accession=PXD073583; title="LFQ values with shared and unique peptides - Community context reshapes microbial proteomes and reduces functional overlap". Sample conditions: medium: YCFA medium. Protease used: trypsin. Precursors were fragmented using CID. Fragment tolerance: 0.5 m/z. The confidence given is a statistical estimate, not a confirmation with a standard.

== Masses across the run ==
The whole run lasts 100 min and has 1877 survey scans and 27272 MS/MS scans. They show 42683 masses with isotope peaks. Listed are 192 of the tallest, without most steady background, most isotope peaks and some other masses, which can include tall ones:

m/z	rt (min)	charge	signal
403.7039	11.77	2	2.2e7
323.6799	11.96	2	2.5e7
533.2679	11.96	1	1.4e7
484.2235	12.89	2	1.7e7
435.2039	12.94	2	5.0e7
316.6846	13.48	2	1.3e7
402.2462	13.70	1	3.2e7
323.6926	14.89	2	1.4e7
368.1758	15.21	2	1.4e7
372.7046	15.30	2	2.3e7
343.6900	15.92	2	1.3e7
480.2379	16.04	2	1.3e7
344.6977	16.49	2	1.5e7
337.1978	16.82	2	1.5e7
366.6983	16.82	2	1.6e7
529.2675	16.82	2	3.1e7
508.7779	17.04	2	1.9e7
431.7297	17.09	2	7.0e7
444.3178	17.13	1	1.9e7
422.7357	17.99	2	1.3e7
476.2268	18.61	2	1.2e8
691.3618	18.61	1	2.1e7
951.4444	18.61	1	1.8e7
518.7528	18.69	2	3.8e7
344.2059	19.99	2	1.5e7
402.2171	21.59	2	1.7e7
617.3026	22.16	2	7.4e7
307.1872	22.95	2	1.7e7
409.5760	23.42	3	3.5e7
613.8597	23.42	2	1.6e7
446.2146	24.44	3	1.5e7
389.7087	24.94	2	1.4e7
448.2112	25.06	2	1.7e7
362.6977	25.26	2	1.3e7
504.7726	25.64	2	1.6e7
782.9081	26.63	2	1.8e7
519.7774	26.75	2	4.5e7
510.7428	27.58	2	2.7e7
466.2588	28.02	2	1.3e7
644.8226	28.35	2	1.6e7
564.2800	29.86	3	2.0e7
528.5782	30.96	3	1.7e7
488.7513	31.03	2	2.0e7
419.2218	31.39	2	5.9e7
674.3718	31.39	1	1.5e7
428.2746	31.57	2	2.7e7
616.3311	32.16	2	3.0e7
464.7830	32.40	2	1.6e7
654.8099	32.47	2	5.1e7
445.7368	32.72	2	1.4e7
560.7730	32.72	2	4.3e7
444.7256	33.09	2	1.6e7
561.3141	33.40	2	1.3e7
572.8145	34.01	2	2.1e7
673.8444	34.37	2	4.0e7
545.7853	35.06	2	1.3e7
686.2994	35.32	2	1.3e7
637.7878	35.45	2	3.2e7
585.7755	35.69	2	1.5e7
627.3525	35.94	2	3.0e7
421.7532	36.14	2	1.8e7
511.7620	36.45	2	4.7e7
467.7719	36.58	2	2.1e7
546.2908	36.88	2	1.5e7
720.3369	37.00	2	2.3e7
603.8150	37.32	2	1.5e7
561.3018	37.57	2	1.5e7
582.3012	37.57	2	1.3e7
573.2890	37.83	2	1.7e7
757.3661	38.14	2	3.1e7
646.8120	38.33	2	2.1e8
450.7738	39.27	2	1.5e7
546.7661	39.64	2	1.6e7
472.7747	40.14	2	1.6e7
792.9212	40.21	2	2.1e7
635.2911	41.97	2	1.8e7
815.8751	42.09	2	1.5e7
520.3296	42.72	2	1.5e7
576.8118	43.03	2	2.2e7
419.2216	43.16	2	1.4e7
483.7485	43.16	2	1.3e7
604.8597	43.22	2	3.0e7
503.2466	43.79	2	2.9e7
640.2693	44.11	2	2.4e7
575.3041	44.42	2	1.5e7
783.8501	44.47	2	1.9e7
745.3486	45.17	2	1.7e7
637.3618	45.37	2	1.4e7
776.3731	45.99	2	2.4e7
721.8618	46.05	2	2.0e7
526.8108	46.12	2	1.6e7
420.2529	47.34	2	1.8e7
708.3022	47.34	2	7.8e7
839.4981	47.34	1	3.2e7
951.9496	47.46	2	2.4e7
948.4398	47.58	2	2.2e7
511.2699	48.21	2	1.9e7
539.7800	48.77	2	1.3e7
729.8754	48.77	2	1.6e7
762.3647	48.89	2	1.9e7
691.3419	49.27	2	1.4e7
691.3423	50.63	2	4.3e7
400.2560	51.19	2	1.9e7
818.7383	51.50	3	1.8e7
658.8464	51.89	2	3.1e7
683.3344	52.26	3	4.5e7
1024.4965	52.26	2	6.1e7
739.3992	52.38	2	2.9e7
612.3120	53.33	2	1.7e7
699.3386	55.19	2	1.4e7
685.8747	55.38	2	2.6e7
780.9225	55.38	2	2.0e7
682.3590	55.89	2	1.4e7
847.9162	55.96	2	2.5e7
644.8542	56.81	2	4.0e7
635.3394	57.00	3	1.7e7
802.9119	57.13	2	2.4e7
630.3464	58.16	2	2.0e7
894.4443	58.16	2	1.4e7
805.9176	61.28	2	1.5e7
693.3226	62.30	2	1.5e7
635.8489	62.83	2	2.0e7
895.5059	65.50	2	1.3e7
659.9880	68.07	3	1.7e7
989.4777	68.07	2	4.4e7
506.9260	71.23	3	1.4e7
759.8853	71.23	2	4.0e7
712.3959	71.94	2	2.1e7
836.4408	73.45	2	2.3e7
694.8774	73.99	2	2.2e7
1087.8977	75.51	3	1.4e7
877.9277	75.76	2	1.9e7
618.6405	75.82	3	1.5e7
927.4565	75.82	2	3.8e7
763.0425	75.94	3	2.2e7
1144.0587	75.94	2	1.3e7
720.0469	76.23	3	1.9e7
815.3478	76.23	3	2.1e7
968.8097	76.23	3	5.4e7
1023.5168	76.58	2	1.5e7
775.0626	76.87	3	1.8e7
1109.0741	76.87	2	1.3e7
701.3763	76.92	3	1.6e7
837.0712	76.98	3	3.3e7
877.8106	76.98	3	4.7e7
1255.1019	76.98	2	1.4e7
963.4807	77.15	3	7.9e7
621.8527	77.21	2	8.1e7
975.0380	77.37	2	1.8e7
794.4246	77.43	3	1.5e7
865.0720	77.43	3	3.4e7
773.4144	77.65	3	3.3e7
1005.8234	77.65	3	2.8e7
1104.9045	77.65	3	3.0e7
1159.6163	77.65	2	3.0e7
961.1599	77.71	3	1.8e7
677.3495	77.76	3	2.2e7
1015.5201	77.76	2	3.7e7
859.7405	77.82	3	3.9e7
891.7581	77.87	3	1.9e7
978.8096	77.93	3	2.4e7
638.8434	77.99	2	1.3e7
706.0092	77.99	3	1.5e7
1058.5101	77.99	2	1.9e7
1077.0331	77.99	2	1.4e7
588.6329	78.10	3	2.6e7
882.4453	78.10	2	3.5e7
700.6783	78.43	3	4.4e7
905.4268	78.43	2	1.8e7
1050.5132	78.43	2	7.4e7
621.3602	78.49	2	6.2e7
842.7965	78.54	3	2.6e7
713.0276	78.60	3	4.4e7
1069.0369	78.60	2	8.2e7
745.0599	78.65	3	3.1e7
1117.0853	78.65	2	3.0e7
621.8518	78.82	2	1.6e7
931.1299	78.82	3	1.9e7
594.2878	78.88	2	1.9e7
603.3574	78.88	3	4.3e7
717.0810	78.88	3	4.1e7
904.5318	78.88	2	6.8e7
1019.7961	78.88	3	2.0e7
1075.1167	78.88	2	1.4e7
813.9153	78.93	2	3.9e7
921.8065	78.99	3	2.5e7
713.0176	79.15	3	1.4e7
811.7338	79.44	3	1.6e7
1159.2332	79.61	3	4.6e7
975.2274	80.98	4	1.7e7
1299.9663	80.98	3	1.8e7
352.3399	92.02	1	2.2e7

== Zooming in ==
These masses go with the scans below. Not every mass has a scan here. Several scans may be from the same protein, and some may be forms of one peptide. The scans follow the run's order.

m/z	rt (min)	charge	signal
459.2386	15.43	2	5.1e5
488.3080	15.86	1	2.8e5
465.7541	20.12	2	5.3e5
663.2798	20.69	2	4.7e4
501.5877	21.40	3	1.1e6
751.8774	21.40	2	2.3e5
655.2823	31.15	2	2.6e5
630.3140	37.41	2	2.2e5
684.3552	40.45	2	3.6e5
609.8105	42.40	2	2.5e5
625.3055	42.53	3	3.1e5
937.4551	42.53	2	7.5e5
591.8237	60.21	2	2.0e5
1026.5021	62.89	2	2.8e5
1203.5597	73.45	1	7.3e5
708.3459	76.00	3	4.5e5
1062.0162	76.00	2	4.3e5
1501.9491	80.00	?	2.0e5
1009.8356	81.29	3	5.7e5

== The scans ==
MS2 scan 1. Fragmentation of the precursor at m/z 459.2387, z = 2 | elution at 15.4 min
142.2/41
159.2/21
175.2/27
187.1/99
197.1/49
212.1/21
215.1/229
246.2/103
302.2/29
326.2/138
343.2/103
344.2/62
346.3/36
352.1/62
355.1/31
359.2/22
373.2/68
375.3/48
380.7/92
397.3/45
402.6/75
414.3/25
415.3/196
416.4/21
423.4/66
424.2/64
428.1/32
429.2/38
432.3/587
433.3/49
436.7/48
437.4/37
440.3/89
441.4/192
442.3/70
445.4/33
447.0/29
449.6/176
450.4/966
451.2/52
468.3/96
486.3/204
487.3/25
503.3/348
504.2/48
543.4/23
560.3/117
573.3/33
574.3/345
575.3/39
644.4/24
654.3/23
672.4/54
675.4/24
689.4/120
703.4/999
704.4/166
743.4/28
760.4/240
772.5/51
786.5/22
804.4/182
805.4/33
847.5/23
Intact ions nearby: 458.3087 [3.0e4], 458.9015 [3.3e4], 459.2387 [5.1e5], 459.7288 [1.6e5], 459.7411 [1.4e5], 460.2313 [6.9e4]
Match: ITEAAGEAR, probability 99%
From: DNA repair protein RecN (SAMN02745229_03339, A0A1M6CGG8, Butyrivibrio fibrisolvens)
Annotation: y1 (175.2), a2 (187.1), b2-18 (197.1), b2 (215.1), y2 (246.2), b3-18 (326.2), y7-18(2+) (343.2), b3 (344.2), y3 (375.3), b4-18 (397.3), y4-18 (414.3), b4 (415.3), b4 iso1 (416.4), y4 (432.3), y4 iso1 (433.3), precursor-18(2+) (450.4), b5-18 (468.3), b5 (486.3), b5 iso1 (487.3), y5 (503.3), y5 iso1 (504.2), b6 (543.4), y6 (574.3), y6 iso1 (575.3), a7 (644.4), b7-18 (654.3), b7 (672.4), y7 (703.4), y7 iso1 (704.4), b8 (743.4), y8-18 (786.5), y8 (804.4), y8 iso1 (805.4)

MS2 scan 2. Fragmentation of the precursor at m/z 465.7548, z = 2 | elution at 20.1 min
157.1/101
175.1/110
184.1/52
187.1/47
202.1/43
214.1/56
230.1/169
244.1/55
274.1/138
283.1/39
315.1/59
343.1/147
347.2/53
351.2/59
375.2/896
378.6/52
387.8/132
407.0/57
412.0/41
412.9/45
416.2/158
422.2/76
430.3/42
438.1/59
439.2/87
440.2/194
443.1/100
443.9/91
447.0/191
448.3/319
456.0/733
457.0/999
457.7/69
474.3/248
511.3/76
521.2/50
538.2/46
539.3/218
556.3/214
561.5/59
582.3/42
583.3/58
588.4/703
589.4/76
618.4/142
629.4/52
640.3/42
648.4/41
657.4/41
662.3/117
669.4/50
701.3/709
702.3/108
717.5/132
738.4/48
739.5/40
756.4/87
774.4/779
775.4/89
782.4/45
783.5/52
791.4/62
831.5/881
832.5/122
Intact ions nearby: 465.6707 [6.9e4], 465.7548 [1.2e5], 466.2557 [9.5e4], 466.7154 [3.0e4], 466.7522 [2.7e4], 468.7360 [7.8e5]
Match: VGGENVTVR, probability 99%
From: DNA repair protein RecN (SAMN02745229_03339, A0A1M6CGG8, Butyrivibrio fibrisolvens)
Annotation: b2 (157.1), y1 (175.1), b3 (214.1), y2 (274.1), b4 (343.1), y3 (375.2), y7(2+) (387.8), y8(2+) (416.2), b5-18 (439.2), b5-17 (440.2), precursor-18(2+) (457.0), y4 (474.3), b6-18 (538.2), b6-17 (539.3), b6 (556.3), y5 (588.4), y5 iso1 (589.4), b7-17 (640.3), b7 (657.4), y6 (717.5), b8-18 (738.4), b8 or y7-18 (756.4), y7 (774.4), y7 iso1 (775.4), y8 (831.5), y8 iso1 (832.5)

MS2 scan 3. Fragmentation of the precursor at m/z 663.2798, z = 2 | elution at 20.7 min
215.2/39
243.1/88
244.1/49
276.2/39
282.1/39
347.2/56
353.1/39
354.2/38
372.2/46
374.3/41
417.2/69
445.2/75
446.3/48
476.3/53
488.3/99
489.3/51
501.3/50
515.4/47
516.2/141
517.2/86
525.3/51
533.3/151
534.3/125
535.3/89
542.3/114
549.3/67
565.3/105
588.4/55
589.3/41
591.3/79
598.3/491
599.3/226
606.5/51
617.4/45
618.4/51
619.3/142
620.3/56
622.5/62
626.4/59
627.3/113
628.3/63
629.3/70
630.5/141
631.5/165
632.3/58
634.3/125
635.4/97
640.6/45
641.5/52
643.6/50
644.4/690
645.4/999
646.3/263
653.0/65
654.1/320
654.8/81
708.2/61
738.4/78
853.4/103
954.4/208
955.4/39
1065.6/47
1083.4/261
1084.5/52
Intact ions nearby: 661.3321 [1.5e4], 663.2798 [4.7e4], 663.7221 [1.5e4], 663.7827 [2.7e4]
Match: LEETDM(+15.99)DEATR, probability 99%
From: DNA repair protein RecN (SAMN02745229_03339, A0A1M6CGG8, Butyrivibrio fibrisolvens)
Annotation: a2 (215.2), b2 (243.1), y2 (276.2), y3 (347.2), b3 (372.2), a4 (445.2), y4 (476.3), y9-18(2+) (533.3), y9(2+) (542.3), b5 (588.4), y5 (591.3), precursor-18(2+) (654.1), y6 (738.4), y7 (853.4), y8 (954.4), y8 iso1 (955.4), y9 (1083.4), y9 iso1 (1084.5)

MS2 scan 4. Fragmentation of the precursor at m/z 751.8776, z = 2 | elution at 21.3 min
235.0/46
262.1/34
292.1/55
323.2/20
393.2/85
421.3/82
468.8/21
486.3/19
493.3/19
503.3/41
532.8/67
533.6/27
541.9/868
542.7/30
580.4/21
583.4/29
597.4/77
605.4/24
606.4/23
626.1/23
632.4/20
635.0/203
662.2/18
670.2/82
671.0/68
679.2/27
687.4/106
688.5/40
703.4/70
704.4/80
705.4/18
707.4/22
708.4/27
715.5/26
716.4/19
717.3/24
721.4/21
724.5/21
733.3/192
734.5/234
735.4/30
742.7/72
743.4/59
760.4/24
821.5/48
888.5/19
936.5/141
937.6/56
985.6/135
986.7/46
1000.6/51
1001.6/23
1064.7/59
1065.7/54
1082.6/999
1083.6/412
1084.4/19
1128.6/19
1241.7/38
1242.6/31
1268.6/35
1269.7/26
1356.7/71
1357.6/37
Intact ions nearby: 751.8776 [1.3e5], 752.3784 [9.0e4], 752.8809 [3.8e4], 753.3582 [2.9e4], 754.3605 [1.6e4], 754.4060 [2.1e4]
Match: YAGEPPKQEQLDK, probability 99%
From: ATP synthase subunit alpha (atpA, A0A1M6DXS7, Butyrivibrio fibrisolvens)
Annotation: b2 (235.0), y2 (262.1), b3 (292.1), a4 (393.2), b4 (421.3), y4-17 (486.3), y4 (503.3), y9(2+) (541.9), y5 (632.4), y11(2+) (635.0), a7 (715.5), y6 (760.4), y7 (888.5), y8 (985.6), y8 iso1 (986.7), b9 (1000.6), b9 iso1 (1001.6), y9-18 (1064.7), y9 (1082.6), y9 iso1 (1083.6), b10 (1128.6), b11 (1241.7), b11 iso1 (1242.6), y11 (1268.6), y11 iso1 (1269.7), b12 (1356.7), b12 iso1 (1357.6)

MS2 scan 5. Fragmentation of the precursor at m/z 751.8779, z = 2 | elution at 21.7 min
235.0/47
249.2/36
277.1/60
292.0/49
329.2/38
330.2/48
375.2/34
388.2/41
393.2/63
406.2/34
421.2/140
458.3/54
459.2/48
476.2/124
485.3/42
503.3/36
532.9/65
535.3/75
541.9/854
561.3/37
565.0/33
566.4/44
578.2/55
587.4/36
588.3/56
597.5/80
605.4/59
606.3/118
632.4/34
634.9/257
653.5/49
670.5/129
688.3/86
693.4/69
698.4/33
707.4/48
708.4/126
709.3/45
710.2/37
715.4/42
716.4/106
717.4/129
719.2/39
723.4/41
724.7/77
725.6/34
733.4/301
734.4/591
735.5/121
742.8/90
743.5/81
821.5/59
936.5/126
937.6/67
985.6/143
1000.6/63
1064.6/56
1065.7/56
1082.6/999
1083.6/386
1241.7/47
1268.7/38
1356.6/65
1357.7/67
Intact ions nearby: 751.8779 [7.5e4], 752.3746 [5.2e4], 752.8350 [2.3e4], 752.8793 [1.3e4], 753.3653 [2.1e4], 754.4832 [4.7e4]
Same precursor as scan 4 and at about the same time. Shared peaks include scan 4's b12, y4, y5, y8, y9, y9(2+), y11 and y11(2+).
Match: YAGEPPKQEQLDK, probability 99%
From: ATP synthase subunit alpha (atpA, A0A1M6DXS7, Butyrivibrio fibrisolvens)
Annotation: b2 (235.0), b3 (292.0), y3 (375.2), a4 (393.2), b4 (421.2), y4-18 (485.3), y4 (503.3), y9(2+) (541.9), a6 (587.4), y10(2+) (606.3), y5 (632.4), y11(2+) (634.9), y12(2+) (670.5), a7 (715.4), precursor-18(2+) (742.8), y8 (985.6), b9 (1000.6), y9-18 (1064.6), y9-17 (1065.7), y9 (1082.6), y9 iso1 (1083.6), b11 (1241.7), y11 (1268.7), b12 (1356.6), b12 iso1 (1357.7)

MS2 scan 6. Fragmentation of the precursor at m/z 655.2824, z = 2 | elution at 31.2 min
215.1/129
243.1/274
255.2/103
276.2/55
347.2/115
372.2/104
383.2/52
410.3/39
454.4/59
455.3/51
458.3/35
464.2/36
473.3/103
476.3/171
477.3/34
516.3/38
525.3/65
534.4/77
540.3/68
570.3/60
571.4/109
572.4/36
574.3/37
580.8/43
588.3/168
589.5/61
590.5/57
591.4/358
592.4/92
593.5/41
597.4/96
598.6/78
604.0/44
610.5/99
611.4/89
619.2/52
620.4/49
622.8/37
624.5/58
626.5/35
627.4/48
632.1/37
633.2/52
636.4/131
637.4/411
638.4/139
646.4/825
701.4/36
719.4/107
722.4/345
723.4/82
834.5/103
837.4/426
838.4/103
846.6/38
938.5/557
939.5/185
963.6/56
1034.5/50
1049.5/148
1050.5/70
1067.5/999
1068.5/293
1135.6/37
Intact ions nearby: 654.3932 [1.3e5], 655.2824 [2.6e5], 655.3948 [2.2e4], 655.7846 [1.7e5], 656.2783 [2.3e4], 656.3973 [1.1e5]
Compared with scan 3, the neutral mass is about 15.99 Da lighter. Shared peaks include scan 3's b2, b3, b5, y2, y3, y4 and y5. Moved by the same mass, divided by the ion's charge: scan 3's y6 to 722.4, y7 to 837.4, y8 to 938.5, y9 to 1067.5, y9(2+) to 534.4.
Match: LEETDMDEATR, probability 99%
From: DNA repair protein RecN (SAMN02745229_03339, A0A1M6CGG8, Butyrivibrio fibrisolvens)
Annotation: a2 (215.1), b2 (243.1), y2 (276.2), y3 (347.2), b3 (372.2), y4-18 (458.3), b4 (473.3), y4 (476.3), y4 iso1 (477.3), y9(2+) (534.4), b5-18 (570.3), y5-17 (574.3), b5 (588.3), y5 (591.4), y5 iso1 (592.4), precursor-18(2+) (646.4), b6-18 (701.4), b6 (719.4), y6 (722.4), y6 iso1 (723.4), b7 (834.5), y7 (837.4), y7 iso1 (838.4), y8 (938.5), y8 iso1 (939.5), b9 (1034.5), y9-18 (1049.5), y9 (1067.5), y9 iso1 (1068.5), b10 (1135.6)

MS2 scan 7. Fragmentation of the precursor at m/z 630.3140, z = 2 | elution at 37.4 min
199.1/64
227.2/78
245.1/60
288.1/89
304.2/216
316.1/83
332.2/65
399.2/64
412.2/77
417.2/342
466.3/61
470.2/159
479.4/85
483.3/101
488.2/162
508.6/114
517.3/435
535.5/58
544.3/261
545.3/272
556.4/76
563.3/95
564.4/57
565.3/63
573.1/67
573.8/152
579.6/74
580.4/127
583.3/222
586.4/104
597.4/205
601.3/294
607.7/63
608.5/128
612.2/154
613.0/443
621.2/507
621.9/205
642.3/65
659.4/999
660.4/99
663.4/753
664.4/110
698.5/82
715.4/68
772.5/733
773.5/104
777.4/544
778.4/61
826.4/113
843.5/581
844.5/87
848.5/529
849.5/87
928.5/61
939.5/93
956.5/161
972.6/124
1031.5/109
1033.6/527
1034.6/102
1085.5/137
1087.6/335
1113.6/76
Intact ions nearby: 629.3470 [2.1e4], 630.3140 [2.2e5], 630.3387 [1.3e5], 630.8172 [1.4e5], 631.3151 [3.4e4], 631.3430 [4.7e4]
Match: TADEALNQIER, probability 99%
From: PD-(D/E)XK nuclease superfamily protein (SAMN02745229_02195, A0A1M5ZEB1, Butyrivibrio fibrisolvens)
Annotation: b3 (288.1), y2 (304.2), b4-18 (399.2), b4 or y3 (417.2), b5-18 (470.2), b5 (488.2), y9(2+) (544.3), y4 (545.3), b6-18 (583.3), b6 (601.3), precursor-18(2+) (621.2), y5-17 (642.3), y5 (659.4), y5 iso1 (660.4), b7 (715.4), y6 (772.5), y6 iso1 (773.5), b8-17 (826.4), y7 (843.5), y7 iso1 (844.5), a9 (928.5), b9-17 (939.5), b9 (956.5), y8 (972.6), b10 (1085.5), y9 (1087.6)

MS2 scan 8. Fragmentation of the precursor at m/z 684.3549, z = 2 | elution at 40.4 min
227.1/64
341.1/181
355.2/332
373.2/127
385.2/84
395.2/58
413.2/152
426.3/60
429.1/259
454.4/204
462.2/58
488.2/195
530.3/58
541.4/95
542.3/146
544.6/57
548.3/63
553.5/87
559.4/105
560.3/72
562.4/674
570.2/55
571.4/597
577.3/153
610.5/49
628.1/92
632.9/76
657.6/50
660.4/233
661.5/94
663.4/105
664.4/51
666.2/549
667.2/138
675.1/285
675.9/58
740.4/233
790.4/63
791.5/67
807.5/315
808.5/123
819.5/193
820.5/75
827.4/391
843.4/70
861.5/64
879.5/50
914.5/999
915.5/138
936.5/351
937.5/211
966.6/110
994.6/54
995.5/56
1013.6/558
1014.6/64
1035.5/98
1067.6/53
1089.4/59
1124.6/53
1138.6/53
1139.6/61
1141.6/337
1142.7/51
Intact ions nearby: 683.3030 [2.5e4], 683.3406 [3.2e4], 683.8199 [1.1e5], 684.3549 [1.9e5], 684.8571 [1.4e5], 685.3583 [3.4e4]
Match: LIQVSSYDESVK, probability 99%
From: DNA repair protein RecN (SAMN02745229_03339, A0A1M6CGG8, Butyrivibrio fibrisolvens)
Annotation: b2 (227.1), b3 (355.2), a4 (426.3), b4 (454.4), y4 (462.2), b5 (541.4), y10(2+) (571.4), y5 (577.3), b6-18 (610.5), y11(2+) (628.1), y6 (740.4), b7 (791.5), y7 (827.4), y8 (914.5), y8 iso1 (915.5), y9-18 (995.5), y9 (1013.6), y9 iso1 (1014.6), b9 (1035.5), y10-17 (1124.6), y10 (1141.6), y10 iso1 (1142.7)

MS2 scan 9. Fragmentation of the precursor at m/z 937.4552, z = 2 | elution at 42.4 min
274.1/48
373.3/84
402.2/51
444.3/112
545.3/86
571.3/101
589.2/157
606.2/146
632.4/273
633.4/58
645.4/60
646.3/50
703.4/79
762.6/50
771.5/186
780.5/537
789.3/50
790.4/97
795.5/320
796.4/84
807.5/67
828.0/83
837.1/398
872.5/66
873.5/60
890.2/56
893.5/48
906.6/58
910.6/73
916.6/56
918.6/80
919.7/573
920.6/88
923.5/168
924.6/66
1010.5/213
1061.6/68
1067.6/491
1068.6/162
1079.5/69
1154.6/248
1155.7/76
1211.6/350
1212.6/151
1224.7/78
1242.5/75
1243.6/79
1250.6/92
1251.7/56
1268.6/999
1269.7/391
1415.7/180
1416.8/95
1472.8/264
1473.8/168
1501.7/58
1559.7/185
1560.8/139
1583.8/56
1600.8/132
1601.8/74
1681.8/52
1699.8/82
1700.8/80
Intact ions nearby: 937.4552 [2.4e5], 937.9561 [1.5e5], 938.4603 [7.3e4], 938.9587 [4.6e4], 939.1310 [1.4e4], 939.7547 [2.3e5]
Match: SNISGFGGSGSQYSTAVVR, probability 99%
From: ATP synthase subunit alpha (atpA, A0A1M6DXS7, Butyrivibrio fibrisolvens)
Annotation: y2 (274.1), y3 (373.3), b4 (402.2), y4 (444.3), y5 (545.3), b6-17 (589.2), b6 (606.2), y6 (632.4), y6 iso1 (633.4), b7-18 (645.4), b8-17 (703.4), y16-18(2+) (771.5), y16(2+) (780.5), b9-18 (789.3), b9-17 (790.4), y7 (795.5), y7 iso1 (796.4), b9 (807.5), y17-18(2+) (828.0), y17(2+) (837.1), y8-17 (906.6), y8 (923.5), y8 iso1 (924.6), y9 (1010.5), b12-18 (1061.6), y10 (1067.6), y10 iso1 (1068.6), b12 (1079.5), y11 (1154.6), y11 iso1 (1155.7), y12 (1211.6), y12 iso1 (1212.6), b13-18 (1224.7), b13 (1242.5), y13-18 (1250.6), y13 (1268.6), y13 iso1 (1269.7), y14 (1415.7), y14 iso1 (1416.8), y15 (1472.8), y15 iso1 (1473.8), b16 (1501.7), y16 (1559.7), y16 iso1 (1560.8), b17-17 (1583.8), b17 (1600.8), b17 iso1 (1601.8), b18-18 (1681.8), b18 (1699.8), b18 iso1 (1700.8)

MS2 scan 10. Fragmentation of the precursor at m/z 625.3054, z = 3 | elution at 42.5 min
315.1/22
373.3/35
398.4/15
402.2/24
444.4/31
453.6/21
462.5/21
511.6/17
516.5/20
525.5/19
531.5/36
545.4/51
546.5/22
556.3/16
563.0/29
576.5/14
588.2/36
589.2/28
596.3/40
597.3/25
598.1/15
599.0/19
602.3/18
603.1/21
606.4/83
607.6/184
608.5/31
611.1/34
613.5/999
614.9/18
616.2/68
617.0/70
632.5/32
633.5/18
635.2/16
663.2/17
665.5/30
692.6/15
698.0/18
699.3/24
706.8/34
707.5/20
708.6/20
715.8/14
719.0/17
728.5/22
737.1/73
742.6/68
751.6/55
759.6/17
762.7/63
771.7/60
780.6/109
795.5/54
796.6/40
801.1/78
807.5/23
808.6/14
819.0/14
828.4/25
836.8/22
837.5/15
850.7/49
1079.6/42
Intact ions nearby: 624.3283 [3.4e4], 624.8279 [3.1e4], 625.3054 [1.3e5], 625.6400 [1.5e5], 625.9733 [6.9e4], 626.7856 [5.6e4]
The same neutral mass as scan 9, in a different charge state and at about the same time. Shared peaks include scan 9's b9, b12, y3, y4, y5, y6, y7 and y16(2+).
Match: SNISGFGGSGSQYSTAVVR, probability 99%
From: ATP synthase subunit alpha (atpA, A0A1M6DXS7, Butyrivibrio fibrisolvens)
Annotation: y3 (373.3), b4 (402.2), y4 (444.4), y5 (545.4), y5 iso1 (546.5), b6 or y12(2+) (606.4), y6 (632.5), b14(2+) (665.5), y14(2+) (708.6), y15(2+) (737.1), b16(2+) (751.6), y16(2+) (780.6), y7 (795.5), b17(2+) (801.1), b9 (807.5), b9 iso1 (808.6), b18(2+) (850.7), b12 (1079.6)

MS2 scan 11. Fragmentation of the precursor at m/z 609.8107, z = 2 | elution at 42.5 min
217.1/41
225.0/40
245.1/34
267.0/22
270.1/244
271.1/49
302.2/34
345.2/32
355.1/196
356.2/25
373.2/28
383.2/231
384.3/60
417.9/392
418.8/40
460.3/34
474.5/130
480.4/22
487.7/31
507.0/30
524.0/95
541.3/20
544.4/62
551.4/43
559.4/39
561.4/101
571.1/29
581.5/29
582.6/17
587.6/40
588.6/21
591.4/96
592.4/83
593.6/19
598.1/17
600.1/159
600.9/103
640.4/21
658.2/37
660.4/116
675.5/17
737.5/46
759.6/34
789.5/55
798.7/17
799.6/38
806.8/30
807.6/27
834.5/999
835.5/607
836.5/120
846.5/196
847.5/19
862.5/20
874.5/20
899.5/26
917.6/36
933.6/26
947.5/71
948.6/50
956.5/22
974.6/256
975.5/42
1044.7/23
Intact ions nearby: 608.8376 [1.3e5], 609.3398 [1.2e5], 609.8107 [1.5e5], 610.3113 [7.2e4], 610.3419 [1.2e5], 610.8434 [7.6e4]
Match: MLGAGEVTDAVR, probability 99%
From: DNA repair protein RecN (SAMN02745229_03339, A0A1M6CGG8, Butyrivibrio fibrisolvens)
Annotation: a2 (217.1), b2 (245.1), b3 (302.2), b4-18 (355.1), b4 (373.2), y4 (460.3), b6-18 (541.3), b6 (559.4), y5 (561.4), b7-18 (640.4), b7 (658.2), y6 (660.4), b8 (759.6), y7 (789.5), y8 (846.5), y8 iso1 (847.5), b9 (874.5), y9-18 (899.5), y9 (917.6), y10-18 (956.5), y10 (974.6), y10 iso1 (975.5), b11 (1044.7)

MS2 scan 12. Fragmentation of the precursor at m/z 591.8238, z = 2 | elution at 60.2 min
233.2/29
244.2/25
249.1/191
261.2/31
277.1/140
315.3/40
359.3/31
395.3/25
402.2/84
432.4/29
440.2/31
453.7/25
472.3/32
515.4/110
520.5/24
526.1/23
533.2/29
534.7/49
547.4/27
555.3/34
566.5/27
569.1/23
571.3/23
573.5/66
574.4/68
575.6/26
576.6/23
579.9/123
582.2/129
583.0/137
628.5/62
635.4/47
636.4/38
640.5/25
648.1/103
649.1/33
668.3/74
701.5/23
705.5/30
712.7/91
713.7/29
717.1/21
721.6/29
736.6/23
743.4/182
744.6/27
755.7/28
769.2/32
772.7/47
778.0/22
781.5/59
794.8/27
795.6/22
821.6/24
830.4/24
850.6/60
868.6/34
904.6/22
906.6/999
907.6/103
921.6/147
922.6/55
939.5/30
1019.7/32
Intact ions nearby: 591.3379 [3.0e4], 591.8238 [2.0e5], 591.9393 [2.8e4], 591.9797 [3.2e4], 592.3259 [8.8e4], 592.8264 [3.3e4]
Match: YLYDIISAPK, probability 99%
From: PD-(D/E)XK nuclease superfamily protein (SAMN02745229_02195, A0A1M5ZEB1, Butyrivibrio fibrisolvens)
Annotation: y2 (244.2), a2 or y5-18(2+) (249.1), b2 (277.1), y3 (315.3), y4 (402.2), b3 (440.2), y5 (515.4), b4 (555.3), precursor-18(2+) (583.0), y6 (628.5), y7 (743.4), y7 iso1 (744.6), b6 (781.5), b7 (868.6), y8 (906.6), y8 iso1 (907.6), b8-18 (921.6), b8-18 iso1 (922.6), b8 (939.5)

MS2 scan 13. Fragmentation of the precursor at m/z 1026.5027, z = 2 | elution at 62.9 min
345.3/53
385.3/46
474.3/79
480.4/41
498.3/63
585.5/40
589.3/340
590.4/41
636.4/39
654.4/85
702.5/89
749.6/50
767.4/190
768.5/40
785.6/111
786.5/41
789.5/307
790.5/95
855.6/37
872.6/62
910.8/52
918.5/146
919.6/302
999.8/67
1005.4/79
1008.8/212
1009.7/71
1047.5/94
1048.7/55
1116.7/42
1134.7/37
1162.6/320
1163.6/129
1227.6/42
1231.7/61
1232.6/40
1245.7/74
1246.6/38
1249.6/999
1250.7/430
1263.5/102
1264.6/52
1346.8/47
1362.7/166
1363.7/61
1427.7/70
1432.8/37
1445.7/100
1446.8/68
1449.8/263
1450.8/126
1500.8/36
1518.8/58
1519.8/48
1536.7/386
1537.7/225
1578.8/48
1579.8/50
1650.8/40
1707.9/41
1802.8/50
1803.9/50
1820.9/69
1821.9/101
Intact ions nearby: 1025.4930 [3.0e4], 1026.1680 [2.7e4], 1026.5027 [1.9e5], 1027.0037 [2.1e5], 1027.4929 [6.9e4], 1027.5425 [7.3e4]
Match: TITSISSLSDEESIDELGR, probability 99%
From: DNA repair protein RecN (SAMN02745229_03339, A0A1M6CGG8, Butyrivibrio fibrisolvens)
Annotation: y3 (345.3), b4-18 (385.3), y4 (474.3), b5-18 (498.3), b6-18 (585.5), y5 (589.3), y5 iso1 (590.4), y6 (702.5), b8-18 (785.6), y7 (789.5), y7 iso1 (790.5), b9-18 (872.6), y8 (918.5), y17(2+) (919.6), y9 (1047.5), y9 iso1 (1048.7), b11-18 (1116.7), b11 (1134.7), y10 (1162.6), y10 iso1 (1163.6), y11-18 (1231.7), b12-18 (1245.7), b12-18 iso1 (1246.6), y11 (1249.6), y11 iso1 (1250.7), b12 (1263.5), b12 iso1 (1264.6), y12 (1362.7), y12 iso1 (1363.7), y13-17 (1432.8), b14-18 (1445.7), y13 (1449.8), y13 iso1 (1450.8), y14-18 (1518.8), y14 (1536.7), y14 iso1 (1537.7), b15 (1578.8), b15 iso1 (1579.8), b16 (1707.9), b17-18 (1802.8), b17-18 iso1 (1803.9)

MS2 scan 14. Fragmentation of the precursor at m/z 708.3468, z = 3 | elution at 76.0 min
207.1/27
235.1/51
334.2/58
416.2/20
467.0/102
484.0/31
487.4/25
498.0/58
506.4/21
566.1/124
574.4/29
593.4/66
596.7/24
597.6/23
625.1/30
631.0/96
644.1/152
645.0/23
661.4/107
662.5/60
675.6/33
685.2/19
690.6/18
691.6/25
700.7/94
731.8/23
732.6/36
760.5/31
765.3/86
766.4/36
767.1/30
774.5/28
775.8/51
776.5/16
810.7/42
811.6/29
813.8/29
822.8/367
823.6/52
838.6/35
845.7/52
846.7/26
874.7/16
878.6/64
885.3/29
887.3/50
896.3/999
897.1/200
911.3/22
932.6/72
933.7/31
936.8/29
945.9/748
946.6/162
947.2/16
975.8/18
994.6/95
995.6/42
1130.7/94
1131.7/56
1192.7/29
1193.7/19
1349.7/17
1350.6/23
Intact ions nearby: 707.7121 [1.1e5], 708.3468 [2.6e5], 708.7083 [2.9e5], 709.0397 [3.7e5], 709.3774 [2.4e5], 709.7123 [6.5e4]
Match: ELLFGDEGGSASDAISSALQR, probability 90%
From: DNA repair protein RecN (SAMN02745229_03339, A0A1M6CGG8, Butyrivibrio fibrisolvens)
Annotation: y3 (416.2), y4 (487.4), y5 (574.4), b13-18(2+) (631.0), y6-17 (644.1), y6-17 iso1 (645.0), y6 (661.4), y6 iso1 (662.5), b15(2+) (731.8), y7 (774.5), b14 (1349.7)

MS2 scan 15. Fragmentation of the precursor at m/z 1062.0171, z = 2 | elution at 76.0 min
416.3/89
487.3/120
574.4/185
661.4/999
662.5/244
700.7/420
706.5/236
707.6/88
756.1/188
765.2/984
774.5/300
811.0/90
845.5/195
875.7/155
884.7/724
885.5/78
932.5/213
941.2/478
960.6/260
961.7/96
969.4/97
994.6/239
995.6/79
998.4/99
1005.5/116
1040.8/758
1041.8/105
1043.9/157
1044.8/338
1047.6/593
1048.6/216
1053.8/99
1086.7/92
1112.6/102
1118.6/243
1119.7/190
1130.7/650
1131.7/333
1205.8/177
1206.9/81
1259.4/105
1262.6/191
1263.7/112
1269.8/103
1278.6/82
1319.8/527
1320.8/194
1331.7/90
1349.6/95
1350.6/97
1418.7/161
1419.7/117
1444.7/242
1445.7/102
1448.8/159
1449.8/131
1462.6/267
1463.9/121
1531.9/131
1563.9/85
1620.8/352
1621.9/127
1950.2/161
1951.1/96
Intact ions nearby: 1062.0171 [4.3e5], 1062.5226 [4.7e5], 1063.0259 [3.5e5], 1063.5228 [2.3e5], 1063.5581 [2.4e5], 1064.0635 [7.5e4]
Same neutral mass as scan 14, in a different charge state and at about the same time. Recurring here: scan 14's b14, y3, y4, y5, y6 and y7.
Match: ELLFGDEGGSASDAISSALQR, probability 99%
From: DNA repair protein RecN (SAMN02745229_03339, A0A1M6CGG8, Butyrivibrio fibrisolvens)
Annotation: y3 (416.3), y4 (487.3), y5 (574.4), y6 (661.4), y6 iso1 (662.5), y7 (774.5), y17(2+) (811.0), y8 (845.5), y18(2+) (884.7), y19(2+) (941.2), y9 (960.6), y9 iso1 (961.7), b10 (1005.5), y10 (1047.6), y10 iso1 (1048.6), y11 (1118.6), y11 iso1 (1119.7), y13 (1262.6), y13 iso1 (1263.7), b13 (1278.6), y14 (1319.8), y14 iso1 (1320.8), b14-18 (1331.7), b14 (1349.6), b14 iso1 (1350.6), b15-18 (1444.7), b15-18 iso1 (1445.7), y15 (1448.8), y15 iso1 (1449.8), b15 (1462.6), y16 (1563.9), y17 (1620.8), y17 iso1 (1621.9)

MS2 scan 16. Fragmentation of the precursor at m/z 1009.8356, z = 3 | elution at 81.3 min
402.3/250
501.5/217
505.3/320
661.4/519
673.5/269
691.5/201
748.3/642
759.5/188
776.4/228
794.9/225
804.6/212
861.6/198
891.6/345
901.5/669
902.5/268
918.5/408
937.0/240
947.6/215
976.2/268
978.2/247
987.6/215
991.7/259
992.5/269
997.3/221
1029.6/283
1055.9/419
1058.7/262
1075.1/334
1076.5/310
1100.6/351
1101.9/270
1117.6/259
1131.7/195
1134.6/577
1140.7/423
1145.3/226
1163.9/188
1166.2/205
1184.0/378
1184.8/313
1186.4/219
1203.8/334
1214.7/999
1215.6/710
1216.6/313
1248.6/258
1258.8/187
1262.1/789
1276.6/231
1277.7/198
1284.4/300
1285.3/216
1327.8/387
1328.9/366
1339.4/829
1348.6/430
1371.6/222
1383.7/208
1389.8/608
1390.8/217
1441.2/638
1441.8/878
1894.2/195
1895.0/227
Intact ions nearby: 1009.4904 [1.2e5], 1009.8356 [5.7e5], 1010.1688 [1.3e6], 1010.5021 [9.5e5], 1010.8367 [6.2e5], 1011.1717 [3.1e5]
Match: TVFADQDDIASLIFDEIDTGISGVTAWK, probability 90%
From: DNA repair protein RecN (SAMN02745229_03339, A0A1M6CGG8, Butyrivibrio fibrisolvens)
Annotation: y4 (505.3), y6 (661.4), y7 (748.3), y8 (861.6), y9-17 (901.5), y9-17 iso1 (902.5), y9 (918.5), b17(2+) (947.6), b19(2+) (1055.9), b20-18(2+) (1075.1), b10 (1076.5), b21-18(2+) (1131.7), y11 (1134.6), b21(2+) (1140.7), b22(2+) or y22(2+) (1184.0), b23-18(2+) (1203.8), a12 (1248.6), b24(2+) (1262.1), b12 (1276.6), b12 iso1 (1277.7), b26-18(2+) (1339.4), b26(2+) (1348.6), b13-18 (1371.6), b13 (1389.8), b13 iso1 (1390.8), b27(2+) (1441.2)

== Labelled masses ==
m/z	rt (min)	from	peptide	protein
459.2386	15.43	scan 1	ITEAAGEAR	DNA repair protein RecN (A0A1M6CGG8)
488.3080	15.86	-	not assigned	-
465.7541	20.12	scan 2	VGGENVTVR	DNA repair protein RecN (A0A1M6CGG8)
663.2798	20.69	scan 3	LEETDM(+15.99)DEATR	DNA repair protein RecN (A0A1M6CGG8)
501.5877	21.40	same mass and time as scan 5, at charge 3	YAGEPPKQEQLDK	atpA
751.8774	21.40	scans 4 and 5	YAGEPPKQEQLDK	atpA
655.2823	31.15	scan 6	LEETDMDEATR	DNA repair protein RecN (A0A1M6CGG8)
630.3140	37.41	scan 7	TADEALNQIER	PD-(D/E)XK nuclease superfamily protein (A0A1M5ZEB1)
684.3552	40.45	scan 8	LIQVSSYDESVK	DNA repair protein RecN (A0A1M6CGG8)
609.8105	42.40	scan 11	MLGAGEVTDAVR	DNA repair protein RecN (A0A1M6CGG8)
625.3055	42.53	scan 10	SNISGFGGSGSQYSTAVVR	atpA
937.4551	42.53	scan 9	SNISGFGGSGSQYSTAVVR	atpA
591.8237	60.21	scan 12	YLYDIISAPK	PD-(D/E)XK nuclease superfamily protein (A0A1M5ZEB1)
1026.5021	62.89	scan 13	TITSISSLSDEESIDELGR	DNA repair protein RecN (A0A1M6CGG8)
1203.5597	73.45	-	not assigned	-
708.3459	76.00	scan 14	ELLFGDEGGSASDAISSALQR	DNA repair protein RecN (A0A1M6CGG8)
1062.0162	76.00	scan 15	ELLFGDEGGSASDAISSALQR	DNA repair protein RecN (A0A1M6CGG8)
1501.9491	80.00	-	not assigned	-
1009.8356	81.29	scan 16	TVFADQDDIASLIFDEIDTGISGVTAWK	DNA repair protein RecN (A0A1M6CGG8)

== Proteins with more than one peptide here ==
- Scans 1, 2, 3, 6, 8, 11, 13, 14, 15 and 16: 8 peptides of DNA repair protein RecN (SAMN02745229_03339, A0A1M6CGG8, Butyrivibrio fibrisolvens). These scans cover residues 107-115, 175-185, 225-266, 447-474 and 516-546 of its 561 residues.
- Scans 4, 5, 9 and 10: 2 peptides of ATP synthase subunit alpha (atpA, A0A1M6DXS7, Butyrivibrio fibrisolvens). These scans cover residues 2-33 of its 597 residues.
- Scans 7 and 12: 2 peptides of PD-(D/E)XK nuclease superfamily protein (SAMN02745229_02195, A0A1M5ZEB1, Butyrivibrio fibrisolvens). These scans cover residues 28-37 and 504-514 of its 554 residues.